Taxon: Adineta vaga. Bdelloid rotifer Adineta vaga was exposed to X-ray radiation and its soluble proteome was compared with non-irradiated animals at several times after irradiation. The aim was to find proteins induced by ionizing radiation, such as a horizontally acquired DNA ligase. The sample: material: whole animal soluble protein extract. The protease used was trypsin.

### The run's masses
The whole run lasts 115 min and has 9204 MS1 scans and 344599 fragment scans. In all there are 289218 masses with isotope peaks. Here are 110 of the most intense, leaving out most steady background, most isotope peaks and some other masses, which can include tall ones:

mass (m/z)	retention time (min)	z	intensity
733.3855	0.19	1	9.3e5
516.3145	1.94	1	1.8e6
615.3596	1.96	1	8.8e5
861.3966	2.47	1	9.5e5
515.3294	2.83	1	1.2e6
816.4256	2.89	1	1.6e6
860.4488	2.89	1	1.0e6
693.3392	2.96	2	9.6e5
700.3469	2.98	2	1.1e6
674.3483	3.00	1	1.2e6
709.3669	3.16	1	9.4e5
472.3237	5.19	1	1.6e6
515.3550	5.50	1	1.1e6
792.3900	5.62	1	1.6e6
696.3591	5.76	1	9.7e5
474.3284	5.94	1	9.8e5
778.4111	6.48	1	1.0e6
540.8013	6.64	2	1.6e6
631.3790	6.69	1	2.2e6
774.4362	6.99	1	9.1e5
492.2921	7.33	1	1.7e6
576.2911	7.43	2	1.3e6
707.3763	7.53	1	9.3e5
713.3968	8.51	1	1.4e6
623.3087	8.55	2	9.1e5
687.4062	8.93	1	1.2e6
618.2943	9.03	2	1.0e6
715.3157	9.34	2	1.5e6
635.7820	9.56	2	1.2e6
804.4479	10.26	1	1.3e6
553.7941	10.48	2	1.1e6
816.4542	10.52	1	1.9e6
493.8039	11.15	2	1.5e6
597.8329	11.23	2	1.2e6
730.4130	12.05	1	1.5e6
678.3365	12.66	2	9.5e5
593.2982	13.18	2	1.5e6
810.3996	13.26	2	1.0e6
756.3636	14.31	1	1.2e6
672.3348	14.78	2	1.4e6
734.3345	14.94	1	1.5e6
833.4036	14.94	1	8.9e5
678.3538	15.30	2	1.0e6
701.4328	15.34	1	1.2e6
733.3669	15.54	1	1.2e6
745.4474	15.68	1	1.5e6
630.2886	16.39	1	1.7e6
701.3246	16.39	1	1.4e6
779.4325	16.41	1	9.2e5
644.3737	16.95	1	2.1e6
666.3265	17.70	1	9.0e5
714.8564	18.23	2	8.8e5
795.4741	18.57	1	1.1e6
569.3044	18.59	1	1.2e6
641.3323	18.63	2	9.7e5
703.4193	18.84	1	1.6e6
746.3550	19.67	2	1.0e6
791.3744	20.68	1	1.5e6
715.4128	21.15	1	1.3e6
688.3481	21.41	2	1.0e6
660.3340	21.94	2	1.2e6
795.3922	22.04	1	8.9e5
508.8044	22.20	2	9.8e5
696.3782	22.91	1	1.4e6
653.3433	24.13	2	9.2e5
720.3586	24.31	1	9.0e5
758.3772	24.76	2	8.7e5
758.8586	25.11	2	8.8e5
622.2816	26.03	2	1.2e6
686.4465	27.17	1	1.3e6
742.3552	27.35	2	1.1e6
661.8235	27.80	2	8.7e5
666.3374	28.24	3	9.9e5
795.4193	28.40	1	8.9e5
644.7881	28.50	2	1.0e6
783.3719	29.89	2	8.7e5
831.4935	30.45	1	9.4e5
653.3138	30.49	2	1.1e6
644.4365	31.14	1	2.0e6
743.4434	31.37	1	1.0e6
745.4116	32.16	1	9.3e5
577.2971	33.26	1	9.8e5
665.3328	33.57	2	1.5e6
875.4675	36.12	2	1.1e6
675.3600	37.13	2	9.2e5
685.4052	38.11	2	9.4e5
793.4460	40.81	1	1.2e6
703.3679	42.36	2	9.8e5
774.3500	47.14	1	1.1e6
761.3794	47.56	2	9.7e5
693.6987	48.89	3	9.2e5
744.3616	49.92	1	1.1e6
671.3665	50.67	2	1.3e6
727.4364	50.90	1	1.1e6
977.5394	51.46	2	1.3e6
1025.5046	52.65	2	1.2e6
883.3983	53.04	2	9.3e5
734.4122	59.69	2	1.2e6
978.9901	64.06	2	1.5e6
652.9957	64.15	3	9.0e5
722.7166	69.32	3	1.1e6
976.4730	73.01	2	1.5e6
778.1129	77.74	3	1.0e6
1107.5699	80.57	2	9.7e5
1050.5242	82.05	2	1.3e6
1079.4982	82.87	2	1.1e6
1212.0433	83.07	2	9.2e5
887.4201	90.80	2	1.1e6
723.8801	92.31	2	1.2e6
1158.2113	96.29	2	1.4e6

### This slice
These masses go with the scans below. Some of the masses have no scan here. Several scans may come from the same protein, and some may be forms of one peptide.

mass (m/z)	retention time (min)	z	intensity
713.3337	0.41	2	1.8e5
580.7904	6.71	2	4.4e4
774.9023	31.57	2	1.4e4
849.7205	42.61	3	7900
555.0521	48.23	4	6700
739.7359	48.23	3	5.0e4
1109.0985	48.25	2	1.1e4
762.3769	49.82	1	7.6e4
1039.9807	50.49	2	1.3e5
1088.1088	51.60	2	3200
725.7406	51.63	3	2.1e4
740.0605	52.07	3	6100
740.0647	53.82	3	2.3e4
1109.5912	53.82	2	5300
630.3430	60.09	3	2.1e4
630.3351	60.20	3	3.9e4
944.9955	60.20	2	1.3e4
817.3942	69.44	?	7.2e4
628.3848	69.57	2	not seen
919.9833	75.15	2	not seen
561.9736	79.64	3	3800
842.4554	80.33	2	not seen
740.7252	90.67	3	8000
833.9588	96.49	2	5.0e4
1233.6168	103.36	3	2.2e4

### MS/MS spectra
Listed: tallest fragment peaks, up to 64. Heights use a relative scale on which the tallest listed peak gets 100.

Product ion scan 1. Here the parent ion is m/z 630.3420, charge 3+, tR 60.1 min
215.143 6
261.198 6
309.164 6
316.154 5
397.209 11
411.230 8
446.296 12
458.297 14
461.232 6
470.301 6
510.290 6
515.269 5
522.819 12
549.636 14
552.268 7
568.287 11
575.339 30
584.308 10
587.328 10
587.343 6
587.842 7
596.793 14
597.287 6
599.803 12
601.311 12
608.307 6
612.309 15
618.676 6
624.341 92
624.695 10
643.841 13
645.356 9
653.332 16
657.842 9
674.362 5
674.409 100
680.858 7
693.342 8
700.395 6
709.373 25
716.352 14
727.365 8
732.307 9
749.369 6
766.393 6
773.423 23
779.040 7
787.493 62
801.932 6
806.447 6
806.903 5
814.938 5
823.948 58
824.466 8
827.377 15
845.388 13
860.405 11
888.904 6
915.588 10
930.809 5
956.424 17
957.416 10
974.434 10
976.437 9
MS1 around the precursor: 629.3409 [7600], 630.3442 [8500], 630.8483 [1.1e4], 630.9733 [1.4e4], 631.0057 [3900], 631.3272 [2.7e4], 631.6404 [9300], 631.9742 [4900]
Putative peptide: EITKEDEEKIVESVLK
Reliability: 0.99
Also possible: none close
Source protein: Uncharacterized protein (EDS130_LOCUS18550, A0A814M8A1, Adineta ricciae)
Peak labels: 446.296 y4, 458.297 y8²⁺, 522.819 y9²⁺, 549.636 y14³⁺, 575.339 y5, 587.328 y15³⁺, 587.343 y10²⁺, 587.842 y10²⁺ isotope, 608.307 b10²⁺, 624.341 precursor-H2O³⁺, 657.842 b11²⁺, 674.409 y6, 709.373 y12²⁺, 716.352 b6, 773.423 y13²⁺, 787.493 y7, 806.903 b14-NH3²⁺, 814.938 y14-H2O²⁺, 823.948 y14²⁺, 827.377 b7-H2O, 845.388 b7, 915.588 y8, 956.424 b8-H2O, 957.416 b8-NH3, 974.434 b8

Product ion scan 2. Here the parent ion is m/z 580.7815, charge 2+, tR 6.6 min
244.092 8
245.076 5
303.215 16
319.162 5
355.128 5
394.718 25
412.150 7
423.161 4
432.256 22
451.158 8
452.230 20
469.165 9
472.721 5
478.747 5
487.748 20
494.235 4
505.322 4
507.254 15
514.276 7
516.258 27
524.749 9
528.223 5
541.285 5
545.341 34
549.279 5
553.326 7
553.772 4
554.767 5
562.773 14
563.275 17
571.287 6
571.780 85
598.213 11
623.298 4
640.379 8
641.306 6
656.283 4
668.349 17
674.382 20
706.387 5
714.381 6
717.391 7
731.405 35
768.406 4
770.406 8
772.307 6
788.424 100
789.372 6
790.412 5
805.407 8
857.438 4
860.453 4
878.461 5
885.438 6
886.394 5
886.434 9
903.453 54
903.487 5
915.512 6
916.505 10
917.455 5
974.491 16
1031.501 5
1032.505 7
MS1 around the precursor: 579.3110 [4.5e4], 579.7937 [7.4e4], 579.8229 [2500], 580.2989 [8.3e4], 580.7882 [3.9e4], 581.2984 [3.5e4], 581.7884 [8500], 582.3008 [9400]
Putative peptide: EGADGGELEKR
Reliability: 0.99
Also possible: none close
Source protein: Uncharacterized protein (EDS130_LOCUS18550, A0A814M8A1, Adineta ricciae)
Peak labels: 244.092 internal GAD, 303.215 y2, 355.128 b4-H2O, 394.718 y7²⁺, 412.150 b5-H2O, 432.256 y3, 452.230 y8²⁺, 469.165 b6-H2O, 478.747 y9-H2O²⁺, 487.748 y9²⁺, 507.254 y10-H2O²⁺, 516.258 y10²⁺, 545.341 y4, 571.780 precursor-H2O²⁺, 598.213 b7-H2O, 674.382 y5, 714.381 y6-NH3, 731.405 y6, 788.424 y7, 885.438 y8-H2O, 886.434 y8-NH3, 903.453 y8, 974.491 y9

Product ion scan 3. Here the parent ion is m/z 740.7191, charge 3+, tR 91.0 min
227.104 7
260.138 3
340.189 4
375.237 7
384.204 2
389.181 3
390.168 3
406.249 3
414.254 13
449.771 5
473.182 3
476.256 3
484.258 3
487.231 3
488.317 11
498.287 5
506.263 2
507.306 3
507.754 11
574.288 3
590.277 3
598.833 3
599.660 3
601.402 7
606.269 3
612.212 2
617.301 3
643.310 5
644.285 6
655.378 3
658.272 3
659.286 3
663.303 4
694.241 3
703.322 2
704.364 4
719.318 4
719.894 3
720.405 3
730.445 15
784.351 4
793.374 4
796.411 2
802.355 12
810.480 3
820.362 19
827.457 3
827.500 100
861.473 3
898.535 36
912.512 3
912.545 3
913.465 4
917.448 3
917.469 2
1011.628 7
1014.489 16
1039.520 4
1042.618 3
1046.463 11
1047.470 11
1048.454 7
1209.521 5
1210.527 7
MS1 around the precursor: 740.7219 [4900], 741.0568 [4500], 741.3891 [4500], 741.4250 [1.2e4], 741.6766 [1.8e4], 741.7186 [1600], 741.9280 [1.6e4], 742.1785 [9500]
Putative peptide: TWTLC(+57.02)GTPEYLAPEIILSR
Reliability: 0.99
Also possible: none close
Source protein: cAMP-dependent protein kinase (EDS130_LOCUS2893, A0A813Q6I3, Adineta ricciae)
Peak labels: 227.104 internal PE, 260.138 a2, 340.189 internal PEI, 375.237 y3, 389.181 b3, 390.168 internal PEY, 414.254 y7²⁺, 449.771 y8²⁺, 484.258 b4-H2O, 488.317 y4, 574.288 internal PEYLA, 601.402 y5, 644.285 b5-H2O, 719.318 b6, 730.445 y6, 802.355 b7-H2O, 810.480 y7-NH3, 820.362 b7, 827.500 y7, 898.535 y8, 1011.628 y9, 1046.463 b9, 1047.470 b9 isotope, 1209.521 b10

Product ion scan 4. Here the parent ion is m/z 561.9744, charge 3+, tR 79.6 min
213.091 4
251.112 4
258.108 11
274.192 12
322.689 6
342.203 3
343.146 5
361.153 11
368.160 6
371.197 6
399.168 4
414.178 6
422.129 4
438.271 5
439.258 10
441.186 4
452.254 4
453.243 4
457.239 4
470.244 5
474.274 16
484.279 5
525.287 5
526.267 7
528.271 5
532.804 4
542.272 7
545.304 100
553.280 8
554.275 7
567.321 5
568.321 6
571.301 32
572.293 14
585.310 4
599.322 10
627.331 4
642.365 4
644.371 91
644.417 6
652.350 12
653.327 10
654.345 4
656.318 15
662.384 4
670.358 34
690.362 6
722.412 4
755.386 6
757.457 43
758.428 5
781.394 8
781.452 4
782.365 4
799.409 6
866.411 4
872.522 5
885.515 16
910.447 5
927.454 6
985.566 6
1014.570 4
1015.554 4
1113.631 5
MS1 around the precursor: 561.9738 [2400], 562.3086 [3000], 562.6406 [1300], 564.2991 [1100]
Putative peptide: QMTPIVEQLVAAEVR
Reliability: 0.99
Also possible: none close
Source protein: Uncharacterized protein (EDS130_LOCUS18550, A0A814M8A1, Adineta ricciae)
Peak labels: 258.108 internal EQ, 274.192 y2, 322.689 y6²⁺, 342.203 internal IVE, 343.146 b3-H2O, 361.153 b3, 439.258 internal PIVE, 441.186 b4-NH3, 457.239 y4-NH3, 474.274 y4, 528.271 y5-NH3, 545.304 y5, 553.280 b5-H2O, 554.275 b5-NH3, 571.301 b5, 642.365 a6, 644.371 y6, 652.350 b6-H2O, 653.327 b6-NH3, 662.384 y12²⁺, 670.358 b6, 757.457 y7, 781.394 b7-H2O, 782.365 b7-NH3, 799.409 b7, 885.515 y8, 910.447 b8-NH3, 927.454 b8, 1014.570 y9, 1113.631 y10

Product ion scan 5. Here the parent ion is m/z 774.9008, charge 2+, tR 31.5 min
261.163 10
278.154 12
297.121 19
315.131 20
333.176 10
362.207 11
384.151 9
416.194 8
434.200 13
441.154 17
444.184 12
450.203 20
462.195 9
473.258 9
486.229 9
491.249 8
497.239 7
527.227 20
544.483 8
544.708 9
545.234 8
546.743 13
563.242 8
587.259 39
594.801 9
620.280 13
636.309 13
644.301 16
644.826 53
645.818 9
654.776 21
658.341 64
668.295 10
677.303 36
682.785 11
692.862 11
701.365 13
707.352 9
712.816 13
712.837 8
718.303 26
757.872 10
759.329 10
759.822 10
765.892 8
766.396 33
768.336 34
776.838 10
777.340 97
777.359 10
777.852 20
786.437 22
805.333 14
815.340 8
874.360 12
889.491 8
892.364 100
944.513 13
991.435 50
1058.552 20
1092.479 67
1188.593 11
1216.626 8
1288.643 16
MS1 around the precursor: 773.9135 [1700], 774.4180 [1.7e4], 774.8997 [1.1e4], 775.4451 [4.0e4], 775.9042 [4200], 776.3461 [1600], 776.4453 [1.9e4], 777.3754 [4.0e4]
Putative peptide: FLTENGTKPLDADK
Reliability: 0.99
Also possible: none close
Source protein: Uncharacterized protein (EDS130_LOCUS18550, A0A814M8A1, Adineta ricciae)
Peak labels: 261.163 b2, 333.176 y3, 362.207 b3, 491.249 b4, 636.309 y12-NH3²⁺, 644.301 b6-H2O, 644.826 y12²⁺, 658.341 y6, 692.862 y13-NH3²⁺, 701.365 y13²⁺, 765.892 precursor-H2O²⁺, 766.396 precursor-NH3²⁺, 786.437 y7, 944.513 y9, 1058.552 y10, 1216.626 b11, 1288.643 y12

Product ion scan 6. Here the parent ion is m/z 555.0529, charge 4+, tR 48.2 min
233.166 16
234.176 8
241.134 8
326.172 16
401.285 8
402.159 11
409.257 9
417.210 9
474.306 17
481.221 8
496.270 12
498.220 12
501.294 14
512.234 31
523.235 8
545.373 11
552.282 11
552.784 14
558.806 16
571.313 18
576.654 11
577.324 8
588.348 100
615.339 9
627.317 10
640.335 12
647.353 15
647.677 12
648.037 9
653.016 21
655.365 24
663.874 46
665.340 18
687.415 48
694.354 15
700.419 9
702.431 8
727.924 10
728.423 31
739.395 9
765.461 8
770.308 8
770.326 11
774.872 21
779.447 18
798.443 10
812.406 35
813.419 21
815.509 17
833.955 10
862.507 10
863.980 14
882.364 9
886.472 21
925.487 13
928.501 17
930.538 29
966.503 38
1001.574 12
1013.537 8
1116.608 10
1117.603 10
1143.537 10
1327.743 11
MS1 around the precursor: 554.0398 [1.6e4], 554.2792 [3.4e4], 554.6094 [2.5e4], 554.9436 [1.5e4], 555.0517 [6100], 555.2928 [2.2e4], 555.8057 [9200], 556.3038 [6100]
Putative peptide: FLTENGTKPLDADKVNSIVR
Reliability: 0.99
Also possible: none close
Source protein: Uncharacterized protein (EDS130_LOCUS18550, A0A814M8A1, Adineta ricciae)
Peak labels: 233.166 a2, 326.172 internal PLD, 474.306 y4, 501.294 y9²⁺, 512.234 internal PLDAD, 558.806 y10²⁺, 571.313 y5-NH3, 588.348 y5, 615.339 y11²⁺, 640.335 internal PLDADK, 653.016 y18³⁺, 655.365 y12-NH3²⁺, 663.874 y12²⁺, 687.415 y6, 727.924 y13²⁺, 798.443 y15-NH3²⁺, 815.509 y7, 863.980 y16²⁺, 928.501 y17²⁺, 930.538 y8, 1001.574 y9, 1013.537 b19-NH3²⁺, 1116.608 y10, 1117.603 y10 isotope

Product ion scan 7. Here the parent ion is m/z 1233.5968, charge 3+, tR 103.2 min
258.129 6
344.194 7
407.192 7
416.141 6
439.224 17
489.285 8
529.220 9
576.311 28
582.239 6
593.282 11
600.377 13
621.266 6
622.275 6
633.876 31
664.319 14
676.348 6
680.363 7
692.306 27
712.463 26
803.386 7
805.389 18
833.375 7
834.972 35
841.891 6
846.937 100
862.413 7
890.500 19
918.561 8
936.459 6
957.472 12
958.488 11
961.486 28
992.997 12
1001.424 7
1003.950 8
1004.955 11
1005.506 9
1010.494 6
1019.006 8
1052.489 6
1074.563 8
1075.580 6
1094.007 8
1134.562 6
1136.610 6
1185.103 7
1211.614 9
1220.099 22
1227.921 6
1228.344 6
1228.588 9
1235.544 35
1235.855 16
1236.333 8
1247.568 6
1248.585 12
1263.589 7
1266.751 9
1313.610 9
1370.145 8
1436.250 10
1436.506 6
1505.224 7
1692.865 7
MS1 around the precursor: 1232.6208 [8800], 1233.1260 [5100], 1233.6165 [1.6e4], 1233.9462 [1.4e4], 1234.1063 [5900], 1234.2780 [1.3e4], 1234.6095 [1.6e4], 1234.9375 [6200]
Putative peptide: GVDYWALGVLMYEMSAGYPPFFADQPIQIYEK
Reliability: 0.90
Also possible: none close
Source protein: cAMP-dependent protein kinase (EDS130_LOCUS2893, A0A813Q6I3, Adineta ricciae)
Peak labels: 439.224 y3, 621.266 b5, 676.348 y11²⁺, 680.363 y5, 692.306 b6, 805.389 b7, 846.937 y14²⁺, 862.413 b8, 890.500 y7, 961.486 b9, 1074.563 b10, 1227.921 precursor-NH3³⁺, 1692.865 y14

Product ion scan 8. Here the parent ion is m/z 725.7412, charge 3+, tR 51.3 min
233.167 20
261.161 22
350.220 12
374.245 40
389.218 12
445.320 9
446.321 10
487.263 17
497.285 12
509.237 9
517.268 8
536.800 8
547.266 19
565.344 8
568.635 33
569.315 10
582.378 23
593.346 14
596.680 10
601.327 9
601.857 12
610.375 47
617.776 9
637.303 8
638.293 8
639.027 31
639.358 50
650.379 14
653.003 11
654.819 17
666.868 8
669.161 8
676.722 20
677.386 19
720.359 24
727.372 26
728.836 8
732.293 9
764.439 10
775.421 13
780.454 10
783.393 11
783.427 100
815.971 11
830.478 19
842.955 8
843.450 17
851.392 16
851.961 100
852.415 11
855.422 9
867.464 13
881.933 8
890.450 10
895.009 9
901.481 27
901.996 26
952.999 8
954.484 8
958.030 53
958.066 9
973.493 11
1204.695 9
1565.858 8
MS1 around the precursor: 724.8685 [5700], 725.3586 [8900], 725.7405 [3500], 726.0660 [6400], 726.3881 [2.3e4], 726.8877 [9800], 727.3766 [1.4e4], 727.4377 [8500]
Putative peptide: FLLVHPERPLPPYVQQNK
Reliability: 0.99
Also possible: none close
Source protein: Uncharacterized protein (EDS130_LOCUS18550, A0A814M8A1, Adineta ricciae)
Peak labels: 233.167 a2, 261.161 b2, 350.220 internal LVH, 374.245 b3, 389.218 y3, 487.263 y8²⁺, 517.268 y4, 536.800 b9-NH3²⁺, 582.378 a5, 593.346 b10-NH3²⁺, 601.327 y15³⁺, 601.857 b10²⁺, 610.375 b5, 639.027 y16³⁺, 639.358 y16³⁺ isotope, 650.379 b11²⁺, 676.722 y17³⁺, 780.454 b13²⁺, 783.427 y13²⁺, 842.955 y14-H2O²⁺, 843.450 y14-NH3²⁺, 851.961 y14²⁺, 901.481 y15²⁺, 958.030 b16²⁺, 973.493 y8, 1565.858 y13

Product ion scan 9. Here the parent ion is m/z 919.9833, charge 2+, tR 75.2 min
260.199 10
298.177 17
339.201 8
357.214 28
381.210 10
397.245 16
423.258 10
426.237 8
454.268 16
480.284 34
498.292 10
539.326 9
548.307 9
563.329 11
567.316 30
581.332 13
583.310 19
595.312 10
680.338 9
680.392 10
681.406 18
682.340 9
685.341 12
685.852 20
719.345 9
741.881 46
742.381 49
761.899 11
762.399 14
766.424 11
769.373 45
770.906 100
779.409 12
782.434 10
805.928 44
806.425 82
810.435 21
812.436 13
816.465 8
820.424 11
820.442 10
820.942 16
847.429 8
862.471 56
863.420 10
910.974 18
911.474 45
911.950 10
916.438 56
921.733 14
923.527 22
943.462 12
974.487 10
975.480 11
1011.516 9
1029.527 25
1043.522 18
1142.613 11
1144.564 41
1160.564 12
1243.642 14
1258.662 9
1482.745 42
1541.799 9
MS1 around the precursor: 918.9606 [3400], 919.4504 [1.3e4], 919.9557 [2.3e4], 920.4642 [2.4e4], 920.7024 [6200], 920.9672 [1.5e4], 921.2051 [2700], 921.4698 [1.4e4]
Putative peptide: DLKPENLLFSSDGYLK
Reliability: 0.99
Also possible: none close
Source protein: a variant or close relative of cAMP-dependent protein kinase (EDS130_LOCUS2893, A0A813Q6I3, Adineta ricciae)
Peak labels: 260.199 y2, 339.201 b3-H2O, 357.214 b3, 423.258 y3, 454.268 b4, 480.284 y4, 567.316 internal PENLL, 583.310 b5, 595.312 y5, 680.338 b12²⁺, 682.340 y6, 741.881 y13²⁺, 742.381 y13²⁺ isotope, 769.373 y7, 805.928 y14²⁺, 806.425 y14²⁺ isotope, 810.435 b7, 862.471 y15²⁺, 910.974 precursor-H2O²⁺, 911.474 precursor-NH3²⁺, 916.438 y8, 923.527 b8, 1011.516 y9-H2O, 1029.527 y9, 1142.613 y10, 1482.745 y13

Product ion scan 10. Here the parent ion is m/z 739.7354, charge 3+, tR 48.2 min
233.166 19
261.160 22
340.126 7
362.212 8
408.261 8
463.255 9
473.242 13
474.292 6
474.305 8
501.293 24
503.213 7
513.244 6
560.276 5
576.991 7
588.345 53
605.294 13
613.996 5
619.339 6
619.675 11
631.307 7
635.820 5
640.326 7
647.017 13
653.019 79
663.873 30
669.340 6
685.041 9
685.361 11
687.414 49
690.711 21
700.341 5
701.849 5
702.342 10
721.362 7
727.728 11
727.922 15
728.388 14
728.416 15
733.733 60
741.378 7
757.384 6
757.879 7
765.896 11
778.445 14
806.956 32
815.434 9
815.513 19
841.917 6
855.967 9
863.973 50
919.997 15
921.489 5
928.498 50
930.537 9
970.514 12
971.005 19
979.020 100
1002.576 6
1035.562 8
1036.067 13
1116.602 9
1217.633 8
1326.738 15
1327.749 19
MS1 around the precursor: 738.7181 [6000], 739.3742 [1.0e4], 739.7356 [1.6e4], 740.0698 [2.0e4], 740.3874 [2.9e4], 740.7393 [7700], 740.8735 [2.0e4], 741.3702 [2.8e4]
Same neutral mass as scan 6, in a different charge state and at about the same time. Recurring here: that scan's y8, y9²⁺, y10, y12²⁺, y13²⁺, y16²⁺, y17²⁺ and y18³⁺.
Putative peptide: FLTENGTKPLDADKVNSIVR
Reliability: 0.99
Also possible: none close
Source protein: Uncharacterized protein (EDS130_LOCUS18550, A0A814M8A1, Adineta ricciae)
Peak labels: 233.166 a2, 261.160 b2, 362.212 b3, 408.261 y7²⁺, 473.242 b4-H2O, 474.305 y4, 501.293 y9²⁺, 588.345 y5, 605.294 b5, 619.339 y17³⁺, 619.675 y17³⁺ isotope, 635.820 b12-NH3²⁺, 640.326 internal PLDADK, 653.019 y18³⁺, 663.873 y12²⁺, 687.414 y6, 690.711 y19³⁺, 701.849 b13²⁺, 727.922 y13²⁺, 733.733 precursor-H2O³⁺, 757.384 b14-NH3²⁺, 757.879 b14-NH3²⁺ isotope, 765.896 b14²⁺, 778.445 y14²⁺, 806.956 y15²⁺, 815.434 b15²⁺, 815.513 y7, 863.973 y16²⁺, 919.997 y17-NH3²⁺, 928.498 y17²⁺, 930.537 y8, 970.514 b9-H2O, 979.020 y18²⁺, 1035.562 y19²⁺, 1036.067 y19²⁺ isotope, 1116.602 y10, 1326.738 y12, 1327.749 y12 isotope

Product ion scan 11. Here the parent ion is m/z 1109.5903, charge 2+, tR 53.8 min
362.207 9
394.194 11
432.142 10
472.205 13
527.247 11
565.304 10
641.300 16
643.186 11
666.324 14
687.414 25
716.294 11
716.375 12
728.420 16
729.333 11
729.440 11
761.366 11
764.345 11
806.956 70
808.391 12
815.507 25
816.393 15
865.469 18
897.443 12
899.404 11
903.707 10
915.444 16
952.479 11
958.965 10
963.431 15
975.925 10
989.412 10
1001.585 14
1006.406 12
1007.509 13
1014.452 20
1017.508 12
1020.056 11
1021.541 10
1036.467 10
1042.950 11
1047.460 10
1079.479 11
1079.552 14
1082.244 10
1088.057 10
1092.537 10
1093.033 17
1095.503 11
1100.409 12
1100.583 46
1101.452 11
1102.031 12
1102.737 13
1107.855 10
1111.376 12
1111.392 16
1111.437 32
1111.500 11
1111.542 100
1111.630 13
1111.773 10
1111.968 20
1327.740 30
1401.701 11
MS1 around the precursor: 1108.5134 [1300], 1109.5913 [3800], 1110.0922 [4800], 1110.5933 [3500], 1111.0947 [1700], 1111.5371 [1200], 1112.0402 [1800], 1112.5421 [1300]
Against scan 10, this peptide measures about 0.98 Da heavier. Shared peaks include scan 10's b3, y6, y7 and y15²⁺.
Putative peptide: FLTEN(+0.98)GTKPLDADKVNSIVR
Reliability: 0.80
Also possible: none close
Source protein: Uncharacterized protein (EDS130_LOCUS18550, A0A814M8A1, Adineta ricciae), if the peptide is right
Peak labels: 362.207 b3, 687.414 y6, 764.345 b7, 806.956 y15²⁺, 815.507 y7, 1100.583 precursor-H2O²⁺

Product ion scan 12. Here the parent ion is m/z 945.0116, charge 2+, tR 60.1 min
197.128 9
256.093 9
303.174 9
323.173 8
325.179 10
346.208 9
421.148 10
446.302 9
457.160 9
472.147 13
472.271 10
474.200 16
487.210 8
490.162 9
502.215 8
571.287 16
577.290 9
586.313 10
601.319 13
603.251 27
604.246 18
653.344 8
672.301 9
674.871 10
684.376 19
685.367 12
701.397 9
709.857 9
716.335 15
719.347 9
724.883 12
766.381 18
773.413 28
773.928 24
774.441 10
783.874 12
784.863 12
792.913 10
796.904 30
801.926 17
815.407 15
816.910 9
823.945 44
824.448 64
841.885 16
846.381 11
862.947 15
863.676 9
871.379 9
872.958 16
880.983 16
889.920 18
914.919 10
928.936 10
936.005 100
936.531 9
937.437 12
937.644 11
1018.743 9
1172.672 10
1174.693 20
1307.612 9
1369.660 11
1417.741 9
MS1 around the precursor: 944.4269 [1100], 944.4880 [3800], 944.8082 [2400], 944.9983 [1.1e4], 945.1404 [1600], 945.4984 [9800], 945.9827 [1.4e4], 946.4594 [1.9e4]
The same neutral mass as scan 1, at another charge and at about the same time. Shared peaks include scan 1's b6, y4, y13²⁺ and y14²⁺.
Putative peptide: EITKEDEEKIVESVLK
Reliability: 0.90
Also possible: none close
Source protein: Uncharacterized protein (EDS130_LOCUS18550, A0A814M8A1, Adineta ricciae)
Peak labels: 446.302 y4, 472.271 b4, 502.215 internal KEDE, 601.319 b5, 716.335 b6, 773.413 y13²⁺, 815.407 b14²⁺, 823.945 y14²⁺, 824.448 y14²⁺ isotope, 862.947 b15-H2O²⁺, 936.005 precursor-H2O²⁺, 1417.741 y12

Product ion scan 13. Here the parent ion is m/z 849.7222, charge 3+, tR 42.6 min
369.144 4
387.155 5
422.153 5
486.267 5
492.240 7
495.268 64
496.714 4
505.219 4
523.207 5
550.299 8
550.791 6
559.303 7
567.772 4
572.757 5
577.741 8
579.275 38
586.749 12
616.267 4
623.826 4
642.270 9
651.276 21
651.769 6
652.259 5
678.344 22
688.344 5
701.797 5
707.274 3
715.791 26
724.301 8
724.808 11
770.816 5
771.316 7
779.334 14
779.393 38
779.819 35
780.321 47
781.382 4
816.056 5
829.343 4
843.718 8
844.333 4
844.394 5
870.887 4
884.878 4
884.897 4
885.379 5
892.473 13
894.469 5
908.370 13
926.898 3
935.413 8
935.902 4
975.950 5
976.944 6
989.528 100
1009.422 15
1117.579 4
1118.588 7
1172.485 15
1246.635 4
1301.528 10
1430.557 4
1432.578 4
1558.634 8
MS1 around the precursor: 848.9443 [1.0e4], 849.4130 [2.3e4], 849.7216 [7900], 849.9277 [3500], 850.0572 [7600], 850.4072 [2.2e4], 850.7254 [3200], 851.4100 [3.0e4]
Putative peptide: TDRENYETYEEQPLTVSSTER
Reliability: 0.99
Also possible: none close
Source protein: cAMP-dependent protein kinase (EDS130_LOCUS2893, A0A813Q6I3, Adineta ricciae)
Peak labels: 369.144 internal EEQ-H2O, 387.155 internal EEQ, 486.267 y9-H2O²⁺, 492.240 y4, 495.268 y9²⁺, 505.219 b8²⁺, 523.207 internal ETYE, 550.299 y10-H2O²⁺, 550.791 y10-NH3²⁺, 559.303 y10²⁺, 577.741 b9-H2O²⁺, 579.275 y5, 586.749 b9²⁺, 616.267 b5, 623.826 y11²⁺, 642.270 b10-H2O²⁺, 651.276 b10²⁺, 678.344 y6, 688.344 y12²⁺, 707.274 b11-NH3²⁺, 715.791 b11²⁺, 770.816 b12-H2O²⁺, 771.316 b12-NH3²⁺, 779.334 b6, 779.393 y7, 779.819 b12²⁺, 780.321 b12²⁺ isotope, 843.718 precursor-H2O³⁺, 884.878 b14²⁺, 885.379 b14²⁺ isotope, 892.473 y8, 908.370 b7, 926.898 b15-NH3²⁺, 935.413 b15²⁺, 975.950 b16-H2O²⁺, 989.528 y9, 1009.422 b8, 1117.579 y10, 1172.485 b9, 1246.635 y11, 1301.528 b10, 1430.557 b11, 1558.634 b12

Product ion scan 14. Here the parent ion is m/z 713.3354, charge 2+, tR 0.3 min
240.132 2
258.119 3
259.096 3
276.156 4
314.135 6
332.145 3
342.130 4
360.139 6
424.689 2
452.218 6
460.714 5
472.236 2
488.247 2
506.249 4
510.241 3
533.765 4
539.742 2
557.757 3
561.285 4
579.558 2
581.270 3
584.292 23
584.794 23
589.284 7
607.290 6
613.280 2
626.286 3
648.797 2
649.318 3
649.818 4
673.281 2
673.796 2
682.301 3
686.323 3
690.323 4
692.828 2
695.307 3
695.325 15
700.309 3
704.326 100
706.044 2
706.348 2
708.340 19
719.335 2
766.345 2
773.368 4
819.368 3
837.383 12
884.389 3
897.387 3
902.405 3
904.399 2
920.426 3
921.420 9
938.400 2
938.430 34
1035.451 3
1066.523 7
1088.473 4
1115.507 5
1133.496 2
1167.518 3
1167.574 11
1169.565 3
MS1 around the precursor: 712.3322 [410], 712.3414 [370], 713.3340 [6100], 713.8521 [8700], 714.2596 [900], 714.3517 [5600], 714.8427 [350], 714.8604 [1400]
Putative peptide: unidentified

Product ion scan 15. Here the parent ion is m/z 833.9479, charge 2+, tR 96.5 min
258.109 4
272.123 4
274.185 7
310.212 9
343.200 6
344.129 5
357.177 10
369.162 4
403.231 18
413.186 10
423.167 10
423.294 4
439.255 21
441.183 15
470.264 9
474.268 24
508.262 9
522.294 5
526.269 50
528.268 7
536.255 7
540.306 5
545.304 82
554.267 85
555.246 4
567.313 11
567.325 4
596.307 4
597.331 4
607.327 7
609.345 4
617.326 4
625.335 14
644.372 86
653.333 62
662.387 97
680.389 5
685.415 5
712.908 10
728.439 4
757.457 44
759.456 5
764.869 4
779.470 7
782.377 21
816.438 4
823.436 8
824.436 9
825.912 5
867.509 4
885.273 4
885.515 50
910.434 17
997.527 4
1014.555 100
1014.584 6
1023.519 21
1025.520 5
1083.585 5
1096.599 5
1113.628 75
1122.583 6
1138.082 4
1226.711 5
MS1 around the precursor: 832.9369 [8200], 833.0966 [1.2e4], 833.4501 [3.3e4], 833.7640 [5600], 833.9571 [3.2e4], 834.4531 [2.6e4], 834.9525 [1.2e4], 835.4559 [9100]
Compared with scan 4, this peptide measures about 17.02 Da lighter. The peaks in common include that scan's y4, y5, y6, y7, y8, y9, y10 and y12²⁺. Shifted by that mass: that scan's b3 to 344.129, b5 to 554.267, b6 to 653.333, b7 to 782.377, b8 to 910.434.
Putative peptide: (-17.03)-QMTPIVEQLVAAEVR
Reliability: 0.99
Also possible: none close
Source protein: Uncharacterized protein (EDS130_LOCUS18550, A0A814M8A1, Adineta ricciae)
Peak labels: 258.109 internal EQ, 272.123 internal AAE, 274.185 y2, 310.212 internal PIV, 344.129 b3, 357.177 internal VEQ, 403.231 y3, 413.186 a4, 423.167 b4-H2O, 439.255 internal PIVE, 441.183 b4, 470.264 internal IVEQ, 474.268 y4, 526.269 a5, 536.255 b5-H2O, 545.304 y5, 554.267 b5, 567.313 internal PIVEQ, 625.335 a6, 644.372 y6, 653.333 b6, 662.387 y12²⁺, 712.908 y13²⁺, 757.457 y7, 782.377 b7, 867.509 y8-H2O, 885.515 y8, 910.434 b8, 997.527 y9-NH3, 1014.555 y9, 1023.519 b9, 1096.599 y10-NH3, 1113.628 y10, 1122.583 b10, 1226.711 y11

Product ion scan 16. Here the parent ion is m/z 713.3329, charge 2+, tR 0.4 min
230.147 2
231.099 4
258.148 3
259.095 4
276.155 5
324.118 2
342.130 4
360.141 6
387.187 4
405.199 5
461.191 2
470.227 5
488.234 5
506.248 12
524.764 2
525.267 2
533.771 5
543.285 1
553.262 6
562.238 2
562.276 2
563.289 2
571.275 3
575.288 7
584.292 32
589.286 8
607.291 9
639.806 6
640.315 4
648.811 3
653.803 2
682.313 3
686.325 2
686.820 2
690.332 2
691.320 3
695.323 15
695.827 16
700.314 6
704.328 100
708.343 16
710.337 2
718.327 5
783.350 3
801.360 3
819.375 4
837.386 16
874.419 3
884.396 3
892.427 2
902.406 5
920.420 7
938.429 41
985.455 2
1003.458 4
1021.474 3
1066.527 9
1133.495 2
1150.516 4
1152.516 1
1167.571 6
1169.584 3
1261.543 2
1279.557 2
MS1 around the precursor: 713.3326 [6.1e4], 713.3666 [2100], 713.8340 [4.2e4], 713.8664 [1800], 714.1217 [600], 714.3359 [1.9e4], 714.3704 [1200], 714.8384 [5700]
Putative peptide: no confident match

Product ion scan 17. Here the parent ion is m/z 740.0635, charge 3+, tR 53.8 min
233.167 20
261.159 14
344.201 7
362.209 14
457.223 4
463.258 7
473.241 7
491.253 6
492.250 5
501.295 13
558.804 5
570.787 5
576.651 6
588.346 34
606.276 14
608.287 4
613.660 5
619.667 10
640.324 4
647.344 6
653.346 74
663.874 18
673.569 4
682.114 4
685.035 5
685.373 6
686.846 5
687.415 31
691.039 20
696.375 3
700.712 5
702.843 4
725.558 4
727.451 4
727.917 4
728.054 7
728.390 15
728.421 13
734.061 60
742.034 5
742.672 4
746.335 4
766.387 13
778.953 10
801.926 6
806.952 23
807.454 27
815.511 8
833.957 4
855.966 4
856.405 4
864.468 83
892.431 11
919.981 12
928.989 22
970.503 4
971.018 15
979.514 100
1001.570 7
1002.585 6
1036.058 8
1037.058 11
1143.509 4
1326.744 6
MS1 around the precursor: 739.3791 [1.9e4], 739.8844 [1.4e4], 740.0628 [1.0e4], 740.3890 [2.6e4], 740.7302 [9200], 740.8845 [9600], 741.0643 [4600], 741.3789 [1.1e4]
Relative to scan 10, this peptide measures about 0.98 Da heavier. Recurring here: scan 10's y5, y6, y7, y9²⁺, y12, y12²⁺, y13²⁺ and y15²⁺. Shifted by that mass, divided by the ion's charge: scan 10's b5 to 606.276, b14²⁺ to 766.387, y16²⁺ to 864.468, y17²⁺ to 928.989, y17³⁺ to 619.667.
Putative peptide: FLTEN(+0.98)GTKPLDADKVNSIVR
Reliability: 0.99
Also possible: none close
Source protein: Uncharacterized protein (EDS130_LOCUS18550, A0A814M8A1, Adineta ricciae)
Peak labels: 233.167 a2, 261.159 b2, 344.201 b3-H2O, 362.209 b3, 463.258 a4, 473.241 b4-H2O, 491.253 b4, 501.295 y9²⁺, 558.804 y10²⁺, 588.346 y5, 606.276 b5, 619.667 y17³⁺, 653.346 y18³⁺, 663.874 y12²⁺, 687.415 y6, 691.039 y19³⁺, 727.917 y13²⁺, 734.061 precursor-H2O³⁺, 746.335 b7-H2O, 766.387 b14²⁺, 806.952 y15²⁺, 807.454 y15²⁺ isotope, 815.511 y7, 864.468 y16²⁺, 892.431 b8, 919.981 y17-H2O²⁺, 928.989 y17²⁺, 970.503 y18-H2O²⁺, 979.514 y18²⁺, 1001.570 y9, 1036.058 y19²⁺, 1326.744 y12

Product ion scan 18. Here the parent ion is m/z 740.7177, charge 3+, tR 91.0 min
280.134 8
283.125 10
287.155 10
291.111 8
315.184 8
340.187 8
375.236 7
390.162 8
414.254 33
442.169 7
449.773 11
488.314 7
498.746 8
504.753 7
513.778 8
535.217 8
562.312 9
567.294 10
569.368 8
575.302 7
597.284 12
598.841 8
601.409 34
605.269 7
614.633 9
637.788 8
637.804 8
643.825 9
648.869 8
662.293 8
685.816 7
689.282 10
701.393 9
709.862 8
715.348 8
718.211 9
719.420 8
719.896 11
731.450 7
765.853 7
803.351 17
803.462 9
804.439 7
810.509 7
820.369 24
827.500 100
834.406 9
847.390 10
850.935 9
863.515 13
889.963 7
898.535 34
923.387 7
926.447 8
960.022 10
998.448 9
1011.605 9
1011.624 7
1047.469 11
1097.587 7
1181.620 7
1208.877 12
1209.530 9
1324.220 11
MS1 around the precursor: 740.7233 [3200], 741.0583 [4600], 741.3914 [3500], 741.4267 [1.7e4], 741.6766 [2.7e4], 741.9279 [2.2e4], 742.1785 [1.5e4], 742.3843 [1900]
The same precursor as scan 3 and at about the same time. The peaks in common include that scan's b10, y3, y5, y7, y7²⁺, y8, y8²⁺ and y9.
Putative peptide: TWTLC(+57.02)GTPEYLAPEIILSR
Reliability: 0.90
Also possible: none close
Source protein: cAMP-dependent protein kinase (EDS130_LOCUS2893, A0A813Q6I3, Adineta ricciae)
Peak labels: 340.187 internal PEI, 375.236 y3, 414.254 y7²⁺, 449.773 y8²⁺, 601.409 y5, 662.293 b5, 820.369 b7, 827.500 y7, 850.935 y15-H2O²⁺, 898.535 y8, 1011.624 y9, 1209.530 b10

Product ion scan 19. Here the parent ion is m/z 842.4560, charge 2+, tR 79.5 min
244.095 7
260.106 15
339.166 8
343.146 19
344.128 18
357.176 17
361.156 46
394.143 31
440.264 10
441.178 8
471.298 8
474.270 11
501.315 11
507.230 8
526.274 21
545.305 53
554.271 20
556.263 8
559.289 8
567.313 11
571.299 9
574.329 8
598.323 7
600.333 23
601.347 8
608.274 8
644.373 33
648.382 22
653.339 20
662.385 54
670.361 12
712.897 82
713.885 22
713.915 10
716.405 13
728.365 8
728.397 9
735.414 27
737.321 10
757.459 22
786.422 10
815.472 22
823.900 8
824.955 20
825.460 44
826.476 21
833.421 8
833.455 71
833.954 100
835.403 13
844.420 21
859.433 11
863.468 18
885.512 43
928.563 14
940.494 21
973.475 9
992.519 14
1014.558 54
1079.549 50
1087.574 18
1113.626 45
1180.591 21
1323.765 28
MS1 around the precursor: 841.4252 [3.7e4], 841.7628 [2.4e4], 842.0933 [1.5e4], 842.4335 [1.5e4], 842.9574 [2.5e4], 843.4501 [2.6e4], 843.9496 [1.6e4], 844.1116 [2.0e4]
Same neutral mass as scan 4, in a different charge state and at about the same time. Shared peaks include that scan's y4, y5, y6, y7, y8, y9, y10 and y12²⁺.
Putative peptide: QMTPIVEQLVAAEVR
Reliability: 0.99
Also possible: none close
Source protein: Uncharacterized protein (EDS130_LOCUS18550, A0A814M8A1, Adineta ricciae)
Peak labels: 260.106 b2, 339.166 internal VEQ-H2O, 343.146 b3-H2O, 344.128 b3-NH3, 357.176 internal VEQ, 361.156 b3, 441.178 b4-NH3, 474.270 y4, 545.305 y5, 554.271 b5-NH3, 567.313 internal PIVEQ, 644.373 y6, 653.339 b6-NH3, 662.385 y12²⁺, 670.361 b6, 757.459 y7, 833.455 precursor-H2O²⁺, 833.954 precursor-NH3²⁺, 885.512 y8, 1014.558 y9, 1113.626 y10, 1323.765 y12

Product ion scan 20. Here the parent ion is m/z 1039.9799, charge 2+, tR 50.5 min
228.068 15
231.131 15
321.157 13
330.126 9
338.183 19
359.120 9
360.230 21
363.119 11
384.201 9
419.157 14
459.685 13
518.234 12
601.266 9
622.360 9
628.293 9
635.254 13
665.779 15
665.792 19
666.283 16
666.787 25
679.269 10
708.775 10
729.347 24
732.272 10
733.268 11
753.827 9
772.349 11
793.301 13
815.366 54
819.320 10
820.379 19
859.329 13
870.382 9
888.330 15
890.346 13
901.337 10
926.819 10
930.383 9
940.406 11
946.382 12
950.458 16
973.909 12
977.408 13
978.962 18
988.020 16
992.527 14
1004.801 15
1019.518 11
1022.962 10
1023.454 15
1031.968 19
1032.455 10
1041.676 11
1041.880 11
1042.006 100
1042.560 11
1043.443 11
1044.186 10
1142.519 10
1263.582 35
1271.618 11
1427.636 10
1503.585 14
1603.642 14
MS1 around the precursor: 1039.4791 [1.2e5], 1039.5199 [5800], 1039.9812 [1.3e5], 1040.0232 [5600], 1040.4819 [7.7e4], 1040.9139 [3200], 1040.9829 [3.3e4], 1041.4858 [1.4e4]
Putative peptide: not identified

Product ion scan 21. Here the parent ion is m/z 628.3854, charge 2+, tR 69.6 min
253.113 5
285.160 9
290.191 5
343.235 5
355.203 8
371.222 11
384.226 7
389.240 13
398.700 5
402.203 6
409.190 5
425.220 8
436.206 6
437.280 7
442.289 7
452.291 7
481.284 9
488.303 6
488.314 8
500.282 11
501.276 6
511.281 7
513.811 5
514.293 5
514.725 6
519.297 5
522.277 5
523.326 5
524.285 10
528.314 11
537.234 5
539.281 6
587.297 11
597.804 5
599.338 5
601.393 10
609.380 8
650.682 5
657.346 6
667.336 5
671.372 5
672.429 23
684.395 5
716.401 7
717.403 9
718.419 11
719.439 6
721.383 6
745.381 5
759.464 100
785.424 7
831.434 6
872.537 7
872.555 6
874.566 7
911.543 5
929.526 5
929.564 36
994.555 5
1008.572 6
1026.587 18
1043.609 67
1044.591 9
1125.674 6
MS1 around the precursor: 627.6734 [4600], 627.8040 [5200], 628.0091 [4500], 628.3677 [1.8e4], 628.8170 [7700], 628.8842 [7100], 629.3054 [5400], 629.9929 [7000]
Putative peptide: VINGLLSALLDK
Reliability: 0.80
Also possible: none close
Source protein: Clathrin/coatomer adaptor adaptin-like N-terminal domain-containing protein (QVE165_LOCUS7726, A0A813XGB0, Adineta steineri), if the peptide is right
Peak labels: 371.222 y7-H2O²⁺, 384.226 b4, 488.303 y4, 759.464 y7, 872.537 y8, 911.543 y9-H2O, 929.564 y9, 1026.587 y10-NH3, 1043.609 y10

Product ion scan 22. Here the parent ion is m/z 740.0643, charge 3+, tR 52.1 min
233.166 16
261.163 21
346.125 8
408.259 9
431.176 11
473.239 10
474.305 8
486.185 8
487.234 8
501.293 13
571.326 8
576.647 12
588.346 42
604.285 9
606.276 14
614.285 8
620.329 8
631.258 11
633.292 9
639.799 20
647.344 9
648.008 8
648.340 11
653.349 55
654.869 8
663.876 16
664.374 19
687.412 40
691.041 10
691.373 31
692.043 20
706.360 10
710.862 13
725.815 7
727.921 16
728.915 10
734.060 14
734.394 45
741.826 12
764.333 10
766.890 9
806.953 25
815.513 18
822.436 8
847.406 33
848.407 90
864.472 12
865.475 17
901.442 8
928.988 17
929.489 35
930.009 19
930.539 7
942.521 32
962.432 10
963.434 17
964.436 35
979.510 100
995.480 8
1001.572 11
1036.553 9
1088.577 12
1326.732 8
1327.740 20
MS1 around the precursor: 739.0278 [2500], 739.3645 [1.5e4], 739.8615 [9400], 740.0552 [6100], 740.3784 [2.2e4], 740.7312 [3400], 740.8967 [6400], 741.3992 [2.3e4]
The same precursor as scan 17, but 2 min earlier. Shared peaks include scan 17's y12²⁺, y13²⁺, y15²⁺, y16²⁺, y17²⁺, y18²⁺, y18³⁺ and y19³⁺.
Putative peptide: FLTEN(+0.98)GTKPLDADKVNSIVR
Reliability: 0.99
Also possible: none close
Source protein: Uncharacterized protein (EDS130_LOCUS18550, A0A814M8A1, Adineta ricciae)
Peak labels: 233.166 a2, 261.163 b2, 346.125 internal TEN(+0.98), 408.259 y7²⁺, 473.239 b4-H2O, 474.305 y4, 501.293 y9²⁺, 571.326 y5-NH3, 588.346 y5, 606.276 b5, 653.349 y18³⁺, 654.869 y12-H2O²⁺, 663.876 y12²⁺, 664.374 y12²⁺ isotope, 687.412 y6, 691.041 y19³⁺, 727.921 y13²⁺, 734.060 precursor-H2O³⁺, 734.394 precursor-NH3³⁺, 764.333 b7, 806.953 y15²⁺, 815.513 y7, 864.472 y16²⁺, 928.988 y17²⁺, 929.489 y17²⁺ isotope, 930.539 y8, 979.510 y18²⁺, 1001.572 y9, 1326.732 y12

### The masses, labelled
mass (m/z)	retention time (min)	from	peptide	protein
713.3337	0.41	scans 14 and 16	no label	-
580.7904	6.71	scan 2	EGADGGELEKR	Uncharacterized protein (A0A814M8A1)
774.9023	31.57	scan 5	FLTENGTKPLDADK	Uncharacterized protein (A0A814M8A1)
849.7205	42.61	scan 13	TDRENYETYEEQPLTVSSTER	cAMP-dependent protein kinase (A0A813Q6I3)
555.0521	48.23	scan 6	FLTENGTKPLDADKVNSIVR	Uncharacterized protein (A0A814M8A1)
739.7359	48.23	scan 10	FLTENGTKPLDADKVNSIVR	Uncharacterized protein (A0A814M8A1)
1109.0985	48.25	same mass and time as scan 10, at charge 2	FLTENGTKPLDADKVNSIVR	Uncharacterized protein (A0A814M8A1)
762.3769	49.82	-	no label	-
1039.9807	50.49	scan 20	no label	-
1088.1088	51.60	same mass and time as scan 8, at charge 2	FLLVHPERPLPPYVQQNK	Uncharacterized protein (A0A814M8A1)
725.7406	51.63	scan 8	FLLVHPERPLPPYVQQNK	Uncharacterized protein (A0A814M8A1)
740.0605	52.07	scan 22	FLTEN(+0.98)GTKPLDADKVNSIVR	Uncharacterized protein (A0A814M8A1)
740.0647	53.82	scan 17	FLTEN(+0.98)GTKPLDADKVNSIVR	Uncharacterized protein (A0A814M8A1)
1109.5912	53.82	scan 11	FLTEN(+0.98)GTKPLDADKVNSIVR (uncertain)	Uncharacterized protein (A0A814M8A1), if the peptide is right
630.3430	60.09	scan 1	EITKEDEEKIVESVLK	Uncharacterized protein (A0A814M8A1)
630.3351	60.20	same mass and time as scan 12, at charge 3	EITKEDEEKIVESVLK	Uncharacterized protein (A0A814M8A1)
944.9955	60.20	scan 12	EITKEDEEKIVESVLK	Uncharacterized protein (A0A814M8A1)
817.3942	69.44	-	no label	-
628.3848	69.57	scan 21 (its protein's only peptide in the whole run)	VINGLLSALLDK (uncertain)	Clathrin/coatomer adaptor adaptin-like N-terminal domain-containing protein (A0A813XGB0), if the peptide is right (rests on one peptide)
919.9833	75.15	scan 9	DLKPENLLFSSDGYLK	a variant or close relative of cAMP-dependent protein kinase (A0A813Q6I3)
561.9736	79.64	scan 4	QMTPIVEQLVAAEVR	Uncharacterized protein (A0A814M8A1)
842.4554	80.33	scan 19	QMTPIVEQLVAAEVR	Uncharacterized protein (A0A814M8A1)
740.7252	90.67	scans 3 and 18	TWTLC(+57.02)GTPEYLAPEIILSR	cAMP-dependent protein kinase (A0A813Q6I3)
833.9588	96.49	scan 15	(-17.03)-QMTPIVEQLVAAEVR	Uncharacterized protein (A0A814M8A1)
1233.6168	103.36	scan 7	GVDYWALGVLMYEMSAGYPPFFADQPIQIYEK	cAMP-dependent protein kinase (A0A813Q6I3)

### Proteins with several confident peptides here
- Scans 1, 2, 4, 5, 6, 8, 10, 12, 15, 17, 19 and 22: 6 peptides of Uncharacterized protein (EDS130_LOCUS18550, A0A814M8A1, Adineta ricciae). These scans cover residues 591-601, 701-720, 920-937 and 1102-1132 of its 1237 residues. Scan 11 may belong here too.
- Scans 3, 7, 9, 13 and 18: 4 peptides of cAMP-dependent protein kinase (EDS130_LOCUS2893, A0A813Q6I3, Adineta ricciae) or of its close relatives.